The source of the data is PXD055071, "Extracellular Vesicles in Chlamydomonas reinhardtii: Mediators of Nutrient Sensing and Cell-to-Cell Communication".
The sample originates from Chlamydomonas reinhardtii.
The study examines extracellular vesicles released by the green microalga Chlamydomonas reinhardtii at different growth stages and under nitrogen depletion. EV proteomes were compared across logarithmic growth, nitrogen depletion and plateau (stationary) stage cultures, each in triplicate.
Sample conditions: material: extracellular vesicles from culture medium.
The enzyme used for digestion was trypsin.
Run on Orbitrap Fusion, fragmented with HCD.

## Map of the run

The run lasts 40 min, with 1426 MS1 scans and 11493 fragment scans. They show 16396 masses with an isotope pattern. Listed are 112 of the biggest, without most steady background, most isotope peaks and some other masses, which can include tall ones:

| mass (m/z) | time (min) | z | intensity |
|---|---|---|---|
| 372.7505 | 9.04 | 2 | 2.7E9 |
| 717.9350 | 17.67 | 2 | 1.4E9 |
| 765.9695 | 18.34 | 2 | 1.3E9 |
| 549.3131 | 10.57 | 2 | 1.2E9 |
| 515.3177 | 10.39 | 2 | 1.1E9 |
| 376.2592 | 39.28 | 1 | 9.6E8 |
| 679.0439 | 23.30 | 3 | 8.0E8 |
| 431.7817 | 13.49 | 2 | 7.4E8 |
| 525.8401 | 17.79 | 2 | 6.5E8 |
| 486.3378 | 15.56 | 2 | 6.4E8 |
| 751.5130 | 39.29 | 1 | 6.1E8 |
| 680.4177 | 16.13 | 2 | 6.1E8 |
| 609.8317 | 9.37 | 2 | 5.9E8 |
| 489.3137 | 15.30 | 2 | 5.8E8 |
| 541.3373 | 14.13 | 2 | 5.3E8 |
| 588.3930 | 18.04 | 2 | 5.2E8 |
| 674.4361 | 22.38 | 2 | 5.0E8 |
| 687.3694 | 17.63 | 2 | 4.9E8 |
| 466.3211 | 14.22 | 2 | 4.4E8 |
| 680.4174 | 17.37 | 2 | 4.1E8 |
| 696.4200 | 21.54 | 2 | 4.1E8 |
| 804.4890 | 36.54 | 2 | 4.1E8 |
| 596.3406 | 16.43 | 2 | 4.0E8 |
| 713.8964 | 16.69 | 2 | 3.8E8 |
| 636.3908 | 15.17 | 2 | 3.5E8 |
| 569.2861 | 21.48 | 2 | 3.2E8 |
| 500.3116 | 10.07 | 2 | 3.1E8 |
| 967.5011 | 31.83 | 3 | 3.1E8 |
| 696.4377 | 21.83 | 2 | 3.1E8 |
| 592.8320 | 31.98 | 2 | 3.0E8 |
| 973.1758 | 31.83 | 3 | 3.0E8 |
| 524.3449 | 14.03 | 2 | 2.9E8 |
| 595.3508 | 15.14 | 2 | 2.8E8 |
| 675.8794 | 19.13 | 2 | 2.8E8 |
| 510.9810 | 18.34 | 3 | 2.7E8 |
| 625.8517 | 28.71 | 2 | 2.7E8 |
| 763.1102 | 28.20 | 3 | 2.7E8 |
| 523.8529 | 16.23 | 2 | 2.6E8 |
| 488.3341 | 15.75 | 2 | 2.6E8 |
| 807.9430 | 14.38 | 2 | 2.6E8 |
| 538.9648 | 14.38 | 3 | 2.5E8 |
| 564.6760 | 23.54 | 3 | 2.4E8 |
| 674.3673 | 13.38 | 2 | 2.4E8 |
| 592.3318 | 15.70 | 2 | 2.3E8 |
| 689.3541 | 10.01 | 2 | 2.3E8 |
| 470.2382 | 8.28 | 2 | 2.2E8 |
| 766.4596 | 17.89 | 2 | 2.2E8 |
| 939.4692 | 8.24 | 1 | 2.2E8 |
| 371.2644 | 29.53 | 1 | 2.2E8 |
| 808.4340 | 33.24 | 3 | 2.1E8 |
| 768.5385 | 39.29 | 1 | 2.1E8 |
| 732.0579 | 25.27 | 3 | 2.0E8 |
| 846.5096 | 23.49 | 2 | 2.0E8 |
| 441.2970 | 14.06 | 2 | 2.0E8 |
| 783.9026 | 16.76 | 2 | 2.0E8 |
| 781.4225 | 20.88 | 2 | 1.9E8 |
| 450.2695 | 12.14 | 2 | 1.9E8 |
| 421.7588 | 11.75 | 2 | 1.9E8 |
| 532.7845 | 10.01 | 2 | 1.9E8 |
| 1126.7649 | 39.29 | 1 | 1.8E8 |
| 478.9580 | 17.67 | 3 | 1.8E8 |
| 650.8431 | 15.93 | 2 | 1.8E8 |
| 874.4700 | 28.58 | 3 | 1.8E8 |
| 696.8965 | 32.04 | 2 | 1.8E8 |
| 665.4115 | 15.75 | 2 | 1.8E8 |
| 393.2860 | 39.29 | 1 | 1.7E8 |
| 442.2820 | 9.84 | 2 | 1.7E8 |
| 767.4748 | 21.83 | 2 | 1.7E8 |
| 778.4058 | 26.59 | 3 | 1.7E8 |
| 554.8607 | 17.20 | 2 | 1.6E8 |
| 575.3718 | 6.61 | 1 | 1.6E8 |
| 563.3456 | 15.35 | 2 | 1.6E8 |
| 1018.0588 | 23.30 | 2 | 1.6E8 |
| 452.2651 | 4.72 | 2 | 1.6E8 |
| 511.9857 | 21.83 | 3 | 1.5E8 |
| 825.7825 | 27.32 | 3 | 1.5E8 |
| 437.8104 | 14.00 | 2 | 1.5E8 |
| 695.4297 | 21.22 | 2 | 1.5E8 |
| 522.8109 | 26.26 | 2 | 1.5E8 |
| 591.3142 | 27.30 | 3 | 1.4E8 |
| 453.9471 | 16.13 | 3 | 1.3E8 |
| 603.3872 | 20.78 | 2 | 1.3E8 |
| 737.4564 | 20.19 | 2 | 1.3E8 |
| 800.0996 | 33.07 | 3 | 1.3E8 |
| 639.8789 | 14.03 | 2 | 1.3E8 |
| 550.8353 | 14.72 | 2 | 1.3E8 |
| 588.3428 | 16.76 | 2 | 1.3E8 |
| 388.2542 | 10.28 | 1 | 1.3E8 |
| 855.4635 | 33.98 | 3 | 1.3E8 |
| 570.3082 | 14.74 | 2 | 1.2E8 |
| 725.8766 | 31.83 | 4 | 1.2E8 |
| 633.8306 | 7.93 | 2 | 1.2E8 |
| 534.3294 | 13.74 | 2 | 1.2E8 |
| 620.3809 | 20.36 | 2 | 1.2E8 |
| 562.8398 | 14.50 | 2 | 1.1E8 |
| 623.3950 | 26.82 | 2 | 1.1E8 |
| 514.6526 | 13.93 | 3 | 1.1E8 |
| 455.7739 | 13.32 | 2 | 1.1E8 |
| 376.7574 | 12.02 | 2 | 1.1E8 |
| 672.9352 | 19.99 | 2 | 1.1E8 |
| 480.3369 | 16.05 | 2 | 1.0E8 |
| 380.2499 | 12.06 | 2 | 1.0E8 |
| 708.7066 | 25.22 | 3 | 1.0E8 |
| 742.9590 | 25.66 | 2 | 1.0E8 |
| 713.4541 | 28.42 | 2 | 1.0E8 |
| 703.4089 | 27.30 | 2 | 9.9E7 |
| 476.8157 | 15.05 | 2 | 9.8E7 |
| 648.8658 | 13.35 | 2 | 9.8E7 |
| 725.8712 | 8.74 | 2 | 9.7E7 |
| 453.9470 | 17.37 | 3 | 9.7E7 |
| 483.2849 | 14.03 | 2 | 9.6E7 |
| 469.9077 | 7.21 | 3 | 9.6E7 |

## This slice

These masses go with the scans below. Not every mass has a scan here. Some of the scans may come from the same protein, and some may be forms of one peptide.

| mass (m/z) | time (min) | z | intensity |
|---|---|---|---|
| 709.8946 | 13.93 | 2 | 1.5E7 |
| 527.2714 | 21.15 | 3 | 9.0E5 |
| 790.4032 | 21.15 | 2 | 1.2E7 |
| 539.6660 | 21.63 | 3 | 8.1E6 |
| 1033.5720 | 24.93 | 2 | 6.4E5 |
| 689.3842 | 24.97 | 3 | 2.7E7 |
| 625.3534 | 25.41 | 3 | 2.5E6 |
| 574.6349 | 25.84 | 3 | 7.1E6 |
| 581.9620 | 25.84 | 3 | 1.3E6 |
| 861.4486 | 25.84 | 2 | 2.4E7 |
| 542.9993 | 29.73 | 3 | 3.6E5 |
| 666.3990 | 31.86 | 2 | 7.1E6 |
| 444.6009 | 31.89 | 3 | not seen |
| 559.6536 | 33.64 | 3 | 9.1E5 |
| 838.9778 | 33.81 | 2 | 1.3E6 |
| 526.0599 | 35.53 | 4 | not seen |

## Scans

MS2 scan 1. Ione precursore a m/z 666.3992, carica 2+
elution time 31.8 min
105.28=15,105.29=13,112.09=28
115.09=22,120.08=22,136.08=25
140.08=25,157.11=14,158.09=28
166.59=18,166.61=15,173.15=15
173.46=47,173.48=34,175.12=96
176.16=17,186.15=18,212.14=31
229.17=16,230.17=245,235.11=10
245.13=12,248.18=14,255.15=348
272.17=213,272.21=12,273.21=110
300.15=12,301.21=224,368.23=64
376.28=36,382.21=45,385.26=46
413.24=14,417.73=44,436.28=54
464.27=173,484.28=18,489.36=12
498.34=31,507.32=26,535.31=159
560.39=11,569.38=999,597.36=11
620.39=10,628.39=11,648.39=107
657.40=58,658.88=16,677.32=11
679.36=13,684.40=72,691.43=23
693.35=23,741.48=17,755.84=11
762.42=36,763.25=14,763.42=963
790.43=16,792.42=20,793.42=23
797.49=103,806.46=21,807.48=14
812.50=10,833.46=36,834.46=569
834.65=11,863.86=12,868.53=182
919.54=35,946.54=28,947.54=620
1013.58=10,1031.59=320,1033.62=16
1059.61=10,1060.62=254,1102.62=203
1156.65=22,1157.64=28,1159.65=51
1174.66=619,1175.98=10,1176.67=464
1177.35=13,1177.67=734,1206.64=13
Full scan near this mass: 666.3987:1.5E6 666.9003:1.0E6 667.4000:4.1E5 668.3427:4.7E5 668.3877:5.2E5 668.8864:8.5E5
What each peak is: y_1 (175.12), y_2 (272.17), y_3 (385.26), y_4 (498.34), y_5 (569.38), y_6 (684.40), y_7 (797.49), y_8 (868.53), y_9 (1031.59), b_1 (301.21), b_2 (464.27), b_3 (535.31), b_4 (648.39), b_5 (763.42), b_6 (834.46), b_7 (947.54), b_8 (1060.62), y_1-H2O (157.11), y_1-NH3 (158.09), y_2-NH3 (255.15), y_3-NH3 (368.23), y_9-H2O (1013.58), a_1 (273.21), a_2 (436.28), a_3 (507.32), a_6 (806.46), a_7 (919.54), precursor-H2O 2+ (657.40), YA internal (235.11), ALD internal (300.15), LDAL internal (413.24), imm R-NH3 (112.09), imm Y (136.08), intact tag (230.17)
Peptide candidates:
1. [+229.1629]-AYALDALLPR: near certain, 99%
Protein: Uncharacterized protein (CHLRE_02g144005v5, A0A2K3E3X9)

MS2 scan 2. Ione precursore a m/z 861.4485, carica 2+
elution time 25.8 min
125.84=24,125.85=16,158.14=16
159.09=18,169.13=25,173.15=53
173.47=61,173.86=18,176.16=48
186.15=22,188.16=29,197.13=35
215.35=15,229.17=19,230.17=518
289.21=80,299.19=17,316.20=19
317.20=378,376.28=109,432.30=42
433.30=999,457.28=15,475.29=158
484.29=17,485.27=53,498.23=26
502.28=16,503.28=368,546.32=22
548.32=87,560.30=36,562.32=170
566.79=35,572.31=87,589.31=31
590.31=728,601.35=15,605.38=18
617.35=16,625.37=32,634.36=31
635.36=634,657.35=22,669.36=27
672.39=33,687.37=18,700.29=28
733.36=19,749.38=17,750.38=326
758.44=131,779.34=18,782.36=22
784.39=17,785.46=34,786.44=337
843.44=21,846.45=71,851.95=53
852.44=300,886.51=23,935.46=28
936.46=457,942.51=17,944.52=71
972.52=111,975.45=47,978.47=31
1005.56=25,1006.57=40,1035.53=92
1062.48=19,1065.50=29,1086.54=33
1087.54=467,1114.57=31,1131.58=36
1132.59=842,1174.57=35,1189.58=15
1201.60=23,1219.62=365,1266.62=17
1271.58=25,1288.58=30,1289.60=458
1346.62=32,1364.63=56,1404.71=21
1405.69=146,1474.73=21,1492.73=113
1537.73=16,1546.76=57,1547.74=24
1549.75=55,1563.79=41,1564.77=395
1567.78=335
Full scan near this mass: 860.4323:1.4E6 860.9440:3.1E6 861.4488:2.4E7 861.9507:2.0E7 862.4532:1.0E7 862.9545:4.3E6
What each peak is: y_1 (376.28), y_2 (433.30), y_3 (548.32), y_4 (635.36), y_5 (750.38), y_6 (936.46), y_7 (1035.53), y_8 (1132.59), y_8 2+ (566.79), y_9 (1219.62), y_10 (1405.69), b_1 (317.20), b_2 (503.28), b_3 (590.31), b_4 (687.37), b_5 (786.44), b_6 (972.52), b_7 (1087.54), b_8 (1174.57), b_9 (1289.60), b_10 (1346.62), y_4-H2O (617.35), y_8-H2O (1114.57), y_9-H2O (1201.60), b_2-H2O (485.27), b_3-H2O (572.31), b_4-H2O (669.36), b_9-H2O (1271.58), a_1 (289.21), a_2 (475.29), a_3 (562.32), a_5 (758.44), a_6 (944.52), precursor-H2O 2+ (852.44), PV-CO internal (169.13), PV internal (197.13), PVWD internal (498.23), PVWDSD internal (700.29), imm W (159.09), intact tag (230.17)
Peptide candidates:
1. [+229.1629]-SWSPVWDSDGK[+229.1629]: near certain, 99%
Protein: Pherophorin domain-containing protein (CHLRE_12g549000v5, A8IYF5)

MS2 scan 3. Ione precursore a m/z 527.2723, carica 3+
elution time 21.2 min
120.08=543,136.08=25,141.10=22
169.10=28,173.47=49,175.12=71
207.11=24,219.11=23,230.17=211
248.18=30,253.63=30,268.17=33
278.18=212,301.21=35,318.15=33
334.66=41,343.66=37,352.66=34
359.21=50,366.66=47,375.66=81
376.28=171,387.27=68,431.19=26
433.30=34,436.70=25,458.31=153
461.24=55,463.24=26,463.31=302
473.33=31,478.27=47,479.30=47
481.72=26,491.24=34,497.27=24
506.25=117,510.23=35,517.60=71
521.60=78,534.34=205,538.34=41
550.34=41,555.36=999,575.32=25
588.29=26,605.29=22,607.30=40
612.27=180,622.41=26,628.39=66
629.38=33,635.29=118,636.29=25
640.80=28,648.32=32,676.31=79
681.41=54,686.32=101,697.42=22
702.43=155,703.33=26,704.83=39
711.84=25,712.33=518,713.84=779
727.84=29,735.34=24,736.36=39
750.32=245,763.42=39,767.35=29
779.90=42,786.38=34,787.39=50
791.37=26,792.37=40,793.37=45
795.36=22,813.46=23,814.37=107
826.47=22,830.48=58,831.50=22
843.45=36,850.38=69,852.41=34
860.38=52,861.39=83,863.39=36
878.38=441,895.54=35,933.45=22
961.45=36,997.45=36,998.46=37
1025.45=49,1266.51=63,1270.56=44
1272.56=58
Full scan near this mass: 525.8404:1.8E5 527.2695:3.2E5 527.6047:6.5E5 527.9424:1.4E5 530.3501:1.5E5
What each peak is: y_1 (175.12), y_3 (387.27), y_4 (458.31), y_5 (555.36), y_5 2+ (278.18), y_6 (702.43), b_1 (359.21), b_2 (506.25), b_3 (635.29), b_4 (750.32), b_5 (878.38), b_6 (1025.45), y_5-NH3 (538.34), y_7-NH3 (813.46), b_4-CH4SO (686.32), b_6-CH4SO (961.45), a_3 (607.30), a_5 (850.38), a_6 (997.45), precursor-NH3 3+ (521.60), PA-CO internal (141.10), PA internal (169.10), PAV internal (268.17), imm F (120.08), intact tag (230.17), a_6 13C (998.46)
Peptide candidates:
1. [+229.1629]-EM[+15.9949]EDQFPAVIR: near certain, 99%
Protein: Ion transport domain-containing protein (CHLRE_10g434600v5, A0A2K3DA34)

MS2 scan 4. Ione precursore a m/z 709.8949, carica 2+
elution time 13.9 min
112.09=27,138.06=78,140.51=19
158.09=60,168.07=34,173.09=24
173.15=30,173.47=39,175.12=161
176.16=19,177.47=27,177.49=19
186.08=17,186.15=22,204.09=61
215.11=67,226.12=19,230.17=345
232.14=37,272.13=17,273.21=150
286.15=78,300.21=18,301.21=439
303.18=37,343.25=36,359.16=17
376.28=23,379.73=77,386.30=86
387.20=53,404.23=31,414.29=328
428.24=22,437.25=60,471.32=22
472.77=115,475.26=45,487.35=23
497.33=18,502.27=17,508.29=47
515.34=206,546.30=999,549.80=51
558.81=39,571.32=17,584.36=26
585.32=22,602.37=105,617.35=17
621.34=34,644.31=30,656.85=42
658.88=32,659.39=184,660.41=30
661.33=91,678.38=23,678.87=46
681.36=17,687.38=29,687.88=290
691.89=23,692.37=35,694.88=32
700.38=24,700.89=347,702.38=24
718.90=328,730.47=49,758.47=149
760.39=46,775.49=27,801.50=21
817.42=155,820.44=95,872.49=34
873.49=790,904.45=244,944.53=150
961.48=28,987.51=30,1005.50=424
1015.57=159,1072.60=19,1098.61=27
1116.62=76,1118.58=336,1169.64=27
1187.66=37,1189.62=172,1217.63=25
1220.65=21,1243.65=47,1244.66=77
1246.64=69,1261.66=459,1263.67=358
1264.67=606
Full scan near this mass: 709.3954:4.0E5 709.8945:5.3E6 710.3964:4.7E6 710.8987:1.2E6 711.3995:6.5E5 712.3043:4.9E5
What each peak is: y_1 (175.12), y_2 (232.14), y_3 (303.18), y_4 (404.23), y_5 (475.26), y_6 (546.30), y_7 (661.33), y_8 (760.39), y_9 (817.42), y_10 (904.45), y_11 (1005.50), y_12 (1118.58), b_1 (301.21), b_2 (414.29), b_3 (515.34), b_4 (602.37), b_5 (659.39), b_6 (758.47), b_7 (873.49), b_8 (944.53), b_9 (1015.57), b_10 (1116.62), b_12 (1244.66), y_1-NH3 (158.09), y_2-NH3 (215.11), y_3-NH3 (286.15), y_4-NH3 (387.20), y_7-NH3 (644.31), b_3-H2O (497.33), b_4-H2O (584.36), b_10-H2O (1098.61), b_11-H2O (1169.64), a_1 (273.21), a_2 (386.30), a_3 (487.35), precursor-H2O 2+ (700.89), AT internal (173.09), GVD internal (272.13), SGVD internal (359.16), imm R-NH3 (112.09), intact tag (230.17)
Peptide candidates:
1. [+229.1629]-ALTSGVDAATAGR: near certain, 99%
Protein: Uncharacterized protein (CHLRE_02g144005v5, A0A2K3E3X9)

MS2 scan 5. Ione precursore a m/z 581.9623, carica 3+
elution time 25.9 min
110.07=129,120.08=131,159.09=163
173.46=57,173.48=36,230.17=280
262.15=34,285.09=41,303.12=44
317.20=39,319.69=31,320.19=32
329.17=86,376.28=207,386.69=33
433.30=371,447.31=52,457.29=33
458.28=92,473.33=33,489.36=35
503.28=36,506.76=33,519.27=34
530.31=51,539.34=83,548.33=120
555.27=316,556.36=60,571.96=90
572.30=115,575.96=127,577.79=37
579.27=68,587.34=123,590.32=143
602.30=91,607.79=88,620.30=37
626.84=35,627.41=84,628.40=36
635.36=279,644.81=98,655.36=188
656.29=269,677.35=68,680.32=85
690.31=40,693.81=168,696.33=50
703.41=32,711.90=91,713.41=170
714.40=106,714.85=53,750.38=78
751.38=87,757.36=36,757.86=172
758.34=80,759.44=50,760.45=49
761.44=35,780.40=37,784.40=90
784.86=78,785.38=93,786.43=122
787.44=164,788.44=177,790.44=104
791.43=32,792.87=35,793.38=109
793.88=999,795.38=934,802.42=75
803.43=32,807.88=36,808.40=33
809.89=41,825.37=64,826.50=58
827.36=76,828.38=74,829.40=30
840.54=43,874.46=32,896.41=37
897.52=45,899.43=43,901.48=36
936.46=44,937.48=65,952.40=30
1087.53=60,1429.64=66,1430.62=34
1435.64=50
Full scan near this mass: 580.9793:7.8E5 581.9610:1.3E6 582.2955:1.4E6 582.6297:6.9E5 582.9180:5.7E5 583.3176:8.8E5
Against scan 2, the neutral mass is about 21.98 Da heavier. Shared peaks include that scan's b_1, b_2, b_3, b_5, y_1, y_2, y_3 and y_4. Shifted by that mass, divided by the ion's charge: that scan's y_8 2+ to 577.79.
What each peak is: y_1 (376.28), y_2 (433.30), y_3 (548.33), y_4 (635.36), y_5 2+ (386.69), y_8 2+ (577.79), b_1 (317.20), b_2 (503.28), b_3 (590.32), b_5 (786.43), y_3-H2O (530.31), precursor-H2O 3+ (575.96), imm W (159.09), intact tag (230.17)
Peptide candidates:
1. [+229.1629]-SWSPVWDSDGK[+229.1629], carrying a sodium ion in place of a proton (+21.982 Da) at an undetermined site: very likely, 90%
Protein: Pherophorin domain-containing protein (CHLRE_12g549000v5, A8IYF5)

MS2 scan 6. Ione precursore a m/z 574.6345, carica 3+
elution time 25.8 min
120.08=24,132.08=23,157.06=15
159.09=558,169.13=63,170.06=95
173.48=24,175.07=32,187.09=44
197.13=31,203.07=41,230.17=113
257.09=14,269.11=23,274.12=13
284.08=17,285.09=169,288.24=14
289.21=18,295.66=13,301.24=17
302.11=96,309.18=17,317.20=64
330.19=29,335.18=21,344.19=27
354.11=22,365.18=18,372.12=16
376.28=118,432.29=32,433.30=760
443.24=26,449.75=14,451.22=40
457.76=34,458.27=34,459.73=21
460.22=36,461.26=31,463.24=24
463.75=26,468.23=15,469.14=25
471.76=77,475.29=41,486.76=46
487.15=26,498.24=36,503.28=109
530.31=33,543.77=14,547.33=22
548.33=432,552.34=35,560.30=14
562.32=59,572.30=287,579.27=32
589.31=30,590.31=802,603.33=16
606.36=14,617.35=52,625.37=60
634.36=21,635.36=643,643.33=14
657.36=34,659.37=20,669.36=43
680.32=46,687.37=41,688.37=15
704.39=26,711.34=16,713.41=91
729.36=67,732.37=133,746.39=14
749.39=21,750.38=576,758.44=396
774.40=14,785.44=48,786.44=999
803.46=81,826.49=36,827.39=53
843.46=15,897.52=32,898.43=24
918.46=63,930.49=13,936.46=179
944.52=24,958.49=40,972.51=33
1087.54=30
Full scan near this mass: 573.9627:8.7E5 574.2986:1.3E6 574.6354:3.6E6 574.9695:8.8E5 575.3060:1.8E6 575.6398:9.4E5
The same neutral mass as scan 2, at another charge and at about the same time. Shared peaks include scan 2's b_6, b_7, y_1, y_2, y_3, y_4, y_5 and y_6.
What each peak is: y_1 (376.28), y_2 (433.30), y_3 (548.33), y_4 (635.36), y_5 (750.38), y_6 (936.46), b_1 (317.20), b_2 (503.28), b_3 (590.31), b_4 (687.37), b_5 (786.44), b_6 (972.51), b_7 (1087.54), y_3-H2O (530.31), y_4-H2O (617.35), y_4-H2O 2+ (309.18), y_5-H2O (732.37), y_6-H2O (918.46), y_6-H2O 2+ (459.73), y_6-NH3 2+ (460.22), b_3-H2O (572.30), b_4-H2O (669.36), a_1 (289.21), a_2 (475.29), a_3 (562.32), a_4 (659.37), a_5 (758.44), a_6 (944.52), PV-CO internal (169.13), DS-CO internal (175.07), PV internal (197.13), DS internal (203.07), WS internal (274.12), WD internal (302.11), PVWD internal (498.24), imm W (159.09), intact tag (230.17)
Peptide candidates:
1. [+229.1629]-SWSPVWDSDGK[+229.1629]: near certain, 99%
Protein: Pherophorin domain-containing protein (CHLRE_12g549000v5, A8IYF5)

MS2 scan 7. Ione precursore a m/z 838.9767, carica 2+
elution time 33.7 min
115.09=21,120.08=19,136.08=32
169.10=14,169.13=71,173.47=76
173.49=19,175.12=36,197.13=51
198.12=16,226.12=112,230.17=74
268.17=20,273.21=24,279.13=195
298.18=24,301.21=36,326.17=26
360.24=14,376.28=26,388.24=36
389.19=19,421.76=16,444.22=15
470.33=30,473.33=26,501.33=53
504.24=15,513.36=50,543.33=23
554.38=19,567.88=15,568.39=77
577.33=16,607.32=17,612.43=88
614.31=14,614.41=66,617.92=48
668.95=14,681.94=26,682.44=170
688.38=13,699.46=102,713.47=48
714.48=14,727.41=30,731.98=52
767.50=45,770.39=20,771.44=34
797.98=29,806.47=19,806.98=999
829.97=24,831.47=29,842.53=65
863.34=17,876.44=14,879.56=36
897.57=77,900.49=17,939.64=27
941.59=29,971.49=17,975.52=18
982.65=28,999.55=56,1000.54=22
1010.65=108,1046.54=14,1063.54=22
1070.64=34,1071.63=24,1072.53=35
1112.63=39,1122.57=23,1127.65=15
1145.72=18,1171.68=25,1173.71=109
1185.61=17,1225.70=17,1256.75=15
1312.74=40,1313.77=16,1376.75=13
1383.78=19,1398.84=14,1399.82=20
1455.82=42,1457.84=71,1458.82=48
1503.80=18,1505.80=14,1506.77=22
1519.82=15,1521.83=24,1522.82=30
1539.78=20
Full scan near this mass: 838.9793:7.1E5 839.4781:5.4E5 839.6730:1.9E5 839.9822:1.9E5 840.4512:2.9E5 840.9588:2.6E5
What each peak is: y_1 (175.12), y_5 (607.32), y_9 (1063.54), y_12 (1376.75), b_1 (301.21), b_2 (388.24), b_3 (501.33), b_4 (614.41), b_5 (713.47), b_6 (842.53), b_7 (941.59), b_8 (1070.64), b_9 (1171.68), y_5-CH4SO (543.33), y_7-CH4SO (771.44), y_9-CH4SO (999.55), y_10-CH4SO (1112.63), a_1 (273.21), a_2 (360.24), a_3 (473.33), precursor-CH4SO 2+ (806.98), precursor-H2O 2+ (829.97), intact tag (230.17)
Peptide candidates:
1. [+229.1629]-ASLIVEVETLM[+15.9949]AR: very likely, 90%
Protein: Ion transport domain-containing protein (CHLRE_10g434600v5, A0A2K3DA34)

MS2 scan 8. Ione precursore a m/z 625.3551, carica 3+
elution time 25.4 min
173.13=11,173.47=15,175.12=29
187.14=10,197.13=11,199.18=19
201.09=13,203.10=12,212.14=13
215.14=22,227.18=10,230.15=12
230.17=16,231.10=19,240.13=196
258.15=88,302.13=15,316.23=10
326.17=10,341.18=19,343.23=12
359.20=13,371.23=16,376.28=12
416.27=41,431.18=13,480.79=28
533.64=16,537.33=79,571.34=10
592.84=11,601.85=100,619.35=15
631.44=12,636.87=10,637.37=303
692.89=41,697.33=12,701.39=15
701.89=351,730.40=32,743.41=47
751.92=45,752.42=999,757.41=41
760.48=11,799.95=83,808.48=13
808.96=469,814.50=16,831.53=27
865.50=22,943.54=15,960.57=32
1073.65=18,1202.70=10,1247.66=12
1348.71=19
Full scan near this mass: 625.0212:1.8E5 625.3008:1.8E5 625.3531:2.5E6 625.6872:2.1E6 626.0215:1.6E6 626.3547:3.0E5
What each peak is: y_1 (175.12), y_3 (631.44), y_3 2+ (316.23), y_4 (760.48), y_5 (831.53), y_5 2+ (416.27), y_6 (960.57), y_6 2+ (480.79), y_7 (1073.65), y_7 2+ (537.33), y_8 (1202.70), y_8 2+ (601.85), y_9 2+ (637.37), y_10 2+ (701.89), y_11 2+ (752.42), y_12 2+ (808.96), y_13 2+ (865.50), b_3 (258.15), b_4 (371.23), y_5-NH3 (814.50), y_6-NH3 (943.54), y_10-H2O 2+ (692.89), y_11-H2O 2+ (743.41), y_12-H2O 2+ (799.95), b_3-H2O (240.13), a_3 (230.15), a_4 (343.23), precursor-H2O 3+ (619.35), LT-CO internal (187.14), LT-H2O internal (197.13), IL-CO internal (199.18), EA internal (201.09), TE-CO internal (203.10), LT internal (215.14), IL internal (227.18), TE internal (231.10), TEA internal (302.13), TEAE internal (431.18), intact tag (230.17)
Peptide candidates:
1. GSILTEAELEAEVK[+229.1629]R: near certain, 99%
Protein: Ion transport domain-containing protein (CHLRE_10g434600v5, A0A2K3DA34)

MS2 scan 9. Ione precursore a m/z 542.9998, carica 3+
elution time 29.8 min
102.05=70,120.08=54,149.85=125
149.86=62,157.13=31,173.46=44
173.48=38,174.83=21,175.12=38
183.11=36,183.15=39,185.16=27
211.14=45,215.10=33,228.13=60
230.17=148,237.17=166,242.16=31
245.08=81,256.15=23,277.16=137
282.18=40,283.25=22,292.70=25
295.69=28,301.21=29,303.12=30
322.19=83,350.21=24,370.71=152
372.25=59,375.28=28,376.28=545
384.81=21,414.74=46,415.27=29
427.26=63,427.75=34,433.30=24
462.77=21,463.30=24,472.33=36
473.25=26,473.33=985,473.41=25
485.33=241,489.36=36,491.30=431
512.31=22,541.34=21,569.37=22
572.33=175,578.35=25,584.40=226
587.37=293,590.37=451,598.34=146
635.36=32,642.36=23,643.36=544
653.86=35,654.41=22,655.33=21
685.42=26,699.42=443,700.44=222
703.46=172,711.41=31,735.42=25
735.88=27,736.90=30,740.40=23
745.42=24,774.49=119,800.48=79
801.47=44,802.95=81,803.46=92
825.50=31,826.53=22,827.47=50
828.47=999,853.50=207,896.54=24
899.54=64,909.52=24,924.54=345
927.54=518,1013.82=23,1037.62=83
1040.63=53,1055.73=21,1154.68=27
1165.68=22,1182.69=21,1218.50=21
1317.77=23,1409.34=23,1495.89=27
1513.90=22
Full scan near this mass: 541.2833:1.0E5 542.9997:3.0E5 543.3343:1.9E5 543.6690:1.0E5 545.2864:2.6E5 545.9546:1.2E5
What each peak is: y_1 (376.28), y_2 (473.33), y_2 2+ (237.17), y_3 (587.37), b_1 (301.21), b_2 (372.25), b_3 (485.33), b_4 (584.40), b_5 (699.42), b_6 (828.47), b_7 (927.54), b_8 (1040.63), b_7-H2O (909.52), a_7 (899.54), VD internal (215.10), LN internal (228.13), DE internal (245.08), imm E (102.05), intact tag (230.17)
Peptide candidates:
1. [+229.1629]-AAIVDEVLNPK[+229.1629]: toss-up, 60%
2. [+229.1629]-LNDAPLAIVDK[+229.1629]: long shot, 30%
The fragments do not clearly separate these candidates.

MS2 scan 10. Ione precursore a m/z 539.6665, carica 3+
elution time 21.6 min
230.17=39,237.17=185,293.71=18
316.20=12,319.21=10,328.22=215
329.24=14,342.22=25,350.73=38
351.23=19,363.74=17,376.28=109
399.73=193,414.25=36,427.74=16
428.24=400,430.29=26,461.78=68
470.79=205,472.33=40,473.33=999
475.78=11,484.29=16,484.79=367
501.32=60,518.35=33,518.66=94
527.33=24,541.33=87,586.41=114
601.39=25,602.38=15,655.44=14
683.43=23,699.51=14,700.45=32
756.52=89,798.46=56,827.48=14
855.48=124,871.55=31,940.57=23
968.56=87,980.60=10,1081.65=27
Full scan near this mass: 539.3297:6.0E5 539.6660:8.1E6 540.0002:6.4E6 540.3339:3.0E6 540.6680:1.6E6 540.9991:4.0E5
What each peak is: y_1 (376.28), y_2 (473.33), y_2 2+ (237.17), y_3 (586.41), y_3 2+ (293.71), y_5 (756.52), b_1 (329.24), b_2 (430.29), b_3 (501.32), b_5-CH4SO (683.43), intact tag (230.17)
Peptide candidates:
1. [+229.1629]-VTAM[+15.9949]VNGLLPK[+229.1629]: near certain, 99%
Protein: Pherophorin domain-containing protein (CHLRE_12g549000v5, A8IYF5)

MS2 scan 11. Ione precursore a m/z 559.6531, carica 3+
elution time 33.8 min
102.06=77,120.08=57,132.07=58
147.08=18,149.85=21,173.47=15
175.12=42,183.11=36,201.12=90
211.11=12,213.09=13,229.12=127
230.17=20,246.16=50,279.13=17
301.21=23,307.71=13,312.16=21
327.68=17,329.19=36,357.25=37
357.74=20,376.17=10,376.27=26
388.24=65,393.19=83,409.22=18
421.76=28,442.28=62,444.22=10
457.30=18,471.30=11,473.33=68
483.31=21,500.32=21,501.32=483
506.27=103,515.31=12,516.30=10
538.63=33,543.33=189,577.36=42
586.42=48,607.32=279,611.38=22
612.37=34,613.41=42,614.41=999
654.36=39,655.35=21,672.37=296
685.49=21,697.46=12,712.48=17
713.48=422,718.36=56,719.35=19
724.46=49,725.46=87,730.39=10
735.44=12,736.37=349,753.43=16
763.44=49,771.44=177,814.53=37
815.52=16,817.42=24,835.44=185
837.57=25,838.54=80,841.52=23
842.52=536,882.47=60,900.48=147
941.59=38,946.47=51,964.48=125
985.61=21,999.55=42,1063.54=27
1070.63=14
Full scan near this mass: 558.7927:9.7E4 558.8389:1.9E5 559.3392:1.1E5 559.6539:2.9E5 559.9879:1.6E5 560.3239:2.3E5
Same neutral mass as scan 7, in a different charge state and at about the same time. Shared peaks include scan 7's b_4, b_5, b_6, b_7, b_8, y_1, y_5 and y_9.
What each peak is: y_1 (175.12), y_2 (246.16), y_3 (393.19), y_4 (506.27), y_5 (607.32), y_6 (736.37), y_7 (835.44), y_8 (964.48), y_9 (1063.54), b_1 (301.21), b_2 (388.24), b_3 (501.32), b_4 (614.41), b_5 (713.48), b_6 (842.52), b_7 (941.59), b_8 (1070.63), y_3-CH4SO (329.19), y_3-NH3 (376.17), y_4-CH4SO (442.28), y_5-CH4SO (543.33), y_6-CH4SO (672.37), y_6-H2O (718.36), y_7-CH4SO (771.44), y_7-H2O (817.42), y_7-H2O 2+ (409.22), y_8-CH4SO (900.48), y_8-H2O (946.47), y_9-CH4SO (999.55), b_3-H2O (483.31), a_3 (473.33), SL-H2O internal (183.11), SL internal (201.12), VE-H2O internal (211.11), VE internal (229.12), imm E (102.06), intact tag (230.17)
Peptide candidates:
1. [+229.1629]-ASLIVEVETLM[+15.9949]AR: near certain, 99%
Protein: Ion transport domain-containing protein (CHLRE_10g434600v5, A0A2K3DA34)

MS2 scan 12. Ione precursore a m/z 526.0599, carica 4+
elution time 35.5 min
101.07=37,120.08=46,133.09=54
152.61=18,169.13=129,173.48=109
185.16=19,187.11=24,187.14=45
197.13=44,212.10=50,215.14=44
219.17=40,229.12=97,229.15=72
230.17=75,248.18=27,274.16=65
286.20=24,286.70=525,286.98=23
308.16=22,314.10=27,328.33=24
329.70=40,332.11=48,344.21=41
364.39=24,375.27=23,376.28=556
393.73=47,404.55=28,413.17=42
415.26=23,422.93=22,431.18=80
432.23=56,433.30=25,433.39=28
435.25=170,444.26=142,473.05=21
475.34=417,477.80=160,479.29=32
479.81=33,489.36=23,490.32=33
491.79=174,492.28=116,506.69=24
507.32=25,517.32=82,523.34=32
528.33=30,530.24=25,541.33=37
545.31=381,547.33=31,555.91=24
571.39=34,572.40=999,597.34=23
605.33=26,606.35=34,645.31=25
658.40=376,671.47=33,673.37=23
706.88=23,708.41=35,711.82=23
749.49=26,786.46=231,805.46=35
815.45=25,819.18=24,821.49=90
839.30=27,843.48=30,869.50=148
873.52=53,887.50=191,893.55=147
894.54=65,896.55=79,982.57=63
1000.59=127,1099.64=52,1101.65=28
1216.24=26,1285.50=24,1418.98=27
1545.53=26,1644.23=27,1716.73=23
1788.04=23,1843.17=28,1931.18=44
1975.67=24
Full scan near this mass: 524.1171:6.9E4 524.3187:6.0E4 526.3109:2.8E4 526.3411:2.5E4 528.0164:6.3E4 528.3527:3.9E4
What each peak is: y_1 (376.28), y_2 (475.34), y_3 (572.40), y_3 2+ (286.70), y_4 (671.47), y_6 (873.52), y_8 (1101.65), b_2 (432.23), b_3 (545.31), b_4 (658.40), b_5 (786.46), b_6 (887.50), b_7 (1000.59), b_8 (1099.64), b_6-H2O (869.50), b_7-H2O (982.57), a_3 (517.32), VP-CO internal (169.13), TL-CO internal (187.14), VP internal (197.13), TL internal (215.14), VE internal (229.12), ESD-H2O internal (314.10), ESD internal (332.11), VESD internal (431.18), imm Q (101.07), intact tag (230.17)
Peptide candidates:
1. [+229.1629]-DSLLQTLVESDVPVK[+229.1629]: near certain, 99%
Protein: Ion transport domain-containing protein (CHLRE_10g434600v5, A0A2K3DA34)

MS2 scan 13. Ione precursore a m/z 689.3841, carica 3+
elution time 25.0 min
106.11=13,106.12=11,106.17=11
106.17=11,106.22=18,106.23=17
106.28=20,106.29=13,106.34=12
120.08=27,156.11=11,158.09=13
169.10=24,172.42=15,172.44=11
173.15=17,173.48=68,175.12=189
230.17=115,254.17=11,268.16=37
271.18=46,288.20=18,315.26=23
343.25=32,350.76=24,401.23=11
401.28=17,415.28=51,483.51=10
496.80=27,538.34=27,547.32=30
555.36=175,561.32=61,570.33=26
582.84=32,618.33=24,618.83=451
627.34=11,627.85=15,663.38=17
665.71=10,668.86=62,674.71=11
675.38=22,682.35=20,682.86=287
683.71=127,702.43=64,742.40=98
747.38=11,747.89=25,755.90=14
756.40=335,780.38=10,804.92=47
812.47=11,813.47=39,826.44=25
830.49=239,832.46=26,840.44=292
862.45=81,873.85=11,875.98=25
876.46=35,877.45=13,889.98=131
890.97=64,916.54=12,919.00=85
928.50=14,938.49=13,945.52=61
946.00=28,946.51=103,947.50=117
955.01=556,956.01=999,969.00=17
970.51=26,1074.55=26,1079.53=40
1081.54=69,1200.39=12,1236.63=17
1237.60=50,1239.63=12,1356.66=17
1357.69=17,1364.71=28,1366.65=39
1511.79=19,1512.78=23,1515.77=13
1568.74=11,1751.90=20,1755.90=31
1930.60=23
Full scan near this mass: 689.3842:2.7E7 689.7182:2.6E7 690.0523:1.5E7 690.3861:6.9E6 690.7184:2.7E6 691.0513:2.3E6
Against scan 3, the neutral mass is about 486.34 Da heavier. The peaks in common include scan 3's y_1, y_5 and y_6. Moved by the same mass: that scan's b_5 to 1364.71 (b_7 here), b_6 to 1511.79 (b_8 here).
What each peak is: y_1 (175.12), y_2 (288.20), y_5 (555.36), y_6 (702.43), y_7 (830.49), y_8 (945.52), y_9 (1074.55), y_10 (1237.60), y_11 (1366.65), y_12 2+ (862.45), b_1 (343.25), b_2 2+ (350.76), b_3 2+ (415.28), b_4 2+ (496.80), b_5 2+ (561.32), b_6 2+ (618.83), b_7 (1364.71), b_7 2+ (682.86), b_8 (1511.79), b_8 2+ (756.40), b_9 2+ (804.92), b_10 2+ (840.44), b_11 2+ (889.98), b_12 2+ (946.51), y_1-NH3 (158.09), y_2-NH3 (271.18), y_5-NH3 (538.34), y_7-NH3 (813.47), y_8-NH3 (928.50), b_8-H2O 2+ (747.38), b_8-NH3 2+ (747.89), a_1 (315.26), precursor-NH3 3+ (683.71), PA internal (169.10), PAV internal (268.16), imm F (120.08), intact tag (230.17), b_8 13C (1512.78)
Peptide candidates:
1. [+229.1629]-LK[+229.1629]EM[+31.9898]EDQFPAVIR: very likely, 90%
Protein: Ion transport domain-containing protein (CHLRE_10g434600v5, A0A2K3DA34)

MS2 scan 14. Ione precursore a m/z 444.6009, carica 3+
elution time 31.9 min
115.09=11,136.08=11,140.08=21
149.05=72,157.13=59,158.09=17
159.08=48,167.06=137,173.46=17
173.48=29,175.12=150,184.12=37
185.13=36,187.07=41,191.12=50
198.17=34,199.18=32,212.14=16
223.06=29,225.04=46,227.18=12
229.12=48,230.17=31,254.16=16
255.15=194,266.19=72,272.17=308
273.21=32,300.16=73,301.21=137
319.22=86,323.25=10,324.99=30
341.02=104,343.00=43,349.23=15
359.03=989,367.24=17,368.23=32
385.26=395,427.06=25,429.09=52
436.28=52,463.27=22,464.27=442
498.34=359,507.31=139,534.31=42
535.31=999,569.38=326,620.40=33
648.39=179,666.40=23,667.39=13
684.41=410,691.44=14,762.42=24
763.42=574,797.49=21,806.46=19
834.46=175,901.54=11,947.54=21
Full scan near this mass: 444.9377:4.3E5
Same neutral mass as scan 1, in a different charge state and at about the same time. The peaks in common include that scan's b_7, y_1, y_2, y_3, y_4, y_5, y_6 and y_7.
What each peak is: y_1 (175.12), y_2 (272.17), y_3 (385.26), y_4 (498.34), y_5 (569.38), y_6 (684.41), y_7 (797.49), b_1 (301.21), b_2 (464.27), b_3 (535.31), b_4 (648.39), b_5 (763.42), b_6 (834.46), b_7 (947.54), y_1-NH3 (158.09), y_2-NH3 (255.15), y_3-NH3 (368.23), y_6-H2O (666.40), a_1 (273.21), a_2 (436.28), a_3 (507.31), a_4 (620.40), a_6 (806.46), AL-CO internal (157.13), DA-CO internal (159.08), AL internal (185.13), DA internal (187.07), LL-CO internal (199.18), LL internal (227.18), LD internal (229.12), ALD internal (300.16), imm Y (136.08), intact tag (230.17)
Peptide candidates:
1. [+229.1629]-AYALDALLPR: near certain, 99%
Protein: Uncharacterized protein (CHLRE_02g144005v5, A0A2K3E3X9)

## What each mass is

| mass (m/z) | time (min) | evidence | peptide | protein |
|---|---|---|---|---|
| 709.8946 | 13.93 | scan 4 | [+229.1629]-ALTSGVDAATAGR | Uncharacterized protein (A0A2K3E3X9) |
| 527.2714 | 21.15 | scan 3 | [+229.1629]-EM[+15.9949]EDQFPAVIR | Ion transport domain-containing protein (A0A2K3DA34) |
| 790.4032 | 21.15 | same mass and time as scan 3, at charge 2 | [+229.1629]-EM[+15.9949]EDQFPAVIR | Ion transport domain-containing protein (A0A2K3DA34) |
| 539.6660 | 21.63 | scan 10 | [+229.1629]-VTAM[+15.9949]VNGLLPK[+229.1629] | Pherophorin domain-containing protein (A8IYF5) |
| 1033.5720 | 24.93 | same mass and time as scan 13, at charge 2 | [+229.1629]-LK[+229.1629]EM[+31.9898]EDQFPAVIR | Ion transport domain-containing protein (A0A2K3DA34) |
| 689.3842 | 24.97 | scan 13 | [+229.1629]-LK[+229.1629]EM[+31.9898]EDQFPAVIR | Ion transport domain-containing protein (A0A2K3DA34) |
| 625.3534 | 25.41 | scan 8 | GSILTEAELEAEVK[+229.1629]R | Ion transport domain-containing protein (A0A2K3DA34) |
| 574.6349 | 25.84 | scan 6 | [+229.1629]-SWSPVWDSDGK[+229.1629] | Pherophorin domain-containing protein (A8IYF5) |
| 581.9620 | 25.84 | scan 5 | [+229.1629]-SWSPVWDSDGK[+229.1629] with a sodium ion in place of a proton (+21.982 Da) (unlocalised) | Pherophorin domain-containing protein (A8IYF5) |
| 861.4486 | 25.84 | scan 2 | [+229.1629]-SWSPVWDSDGK[+229.1629] | Pherophorin domain-containing protein (A8IYF5) |
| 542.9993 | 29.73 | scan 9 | [+229.1629]-AAIVDEVLNPK[+229.1629] (uncertain) | - |
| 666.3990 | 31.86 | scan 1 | [+229.1629]-AYALDALLPR | Uncharacterized protein (A0A2K3E3X9) |
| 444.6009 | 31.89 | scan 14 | [+229.1629]-AYALDALLPR | Uncharacterized protein (A0A2K3E3X9) |
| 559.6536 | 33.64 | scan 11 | [+229.1629]-ASLIVEVETLM[+15.9949]AR | Ion transport domain-containing protein (A0A2K3DA34) |
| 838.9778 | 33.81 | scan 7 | [+229.1629]-ASLIVEVETLM[+15.9949]AR | Ion transport domain-containing protein (A0A2K3DA34) |
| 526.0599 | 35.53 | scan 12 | [+229.1629]-DSLLQTLVESDVPVK[+229.1629] | Ion transport domain-containing protein (A0A2K3DA34) |

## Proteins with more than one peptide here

- Scans 1, 4 and 14: 2 peptides of Uncharacterized protein (CHLRE_02g144005v5, A0A2K3E3X9). These scans cover residues 150-162 and 313-322 of its 333 residues.
- Scans 2, 5, 6 and 10: 2 peptides of Pherophorin domain-containing protein (CHLRE_12g549000v5, A8IYF5). These scans cover residues 92-102 and 424-434 of its 493 residues.
- Scans 3, 7, 8, 11, 12 and 13: 5 peptides of Ion transport domain-containing protein (CHLRE_10g434600v5, A0A2K3DA34). These scans cover residues 1359-1373, 1657-1669, 1773-1785 and 1834-1848 of its 1857 residues.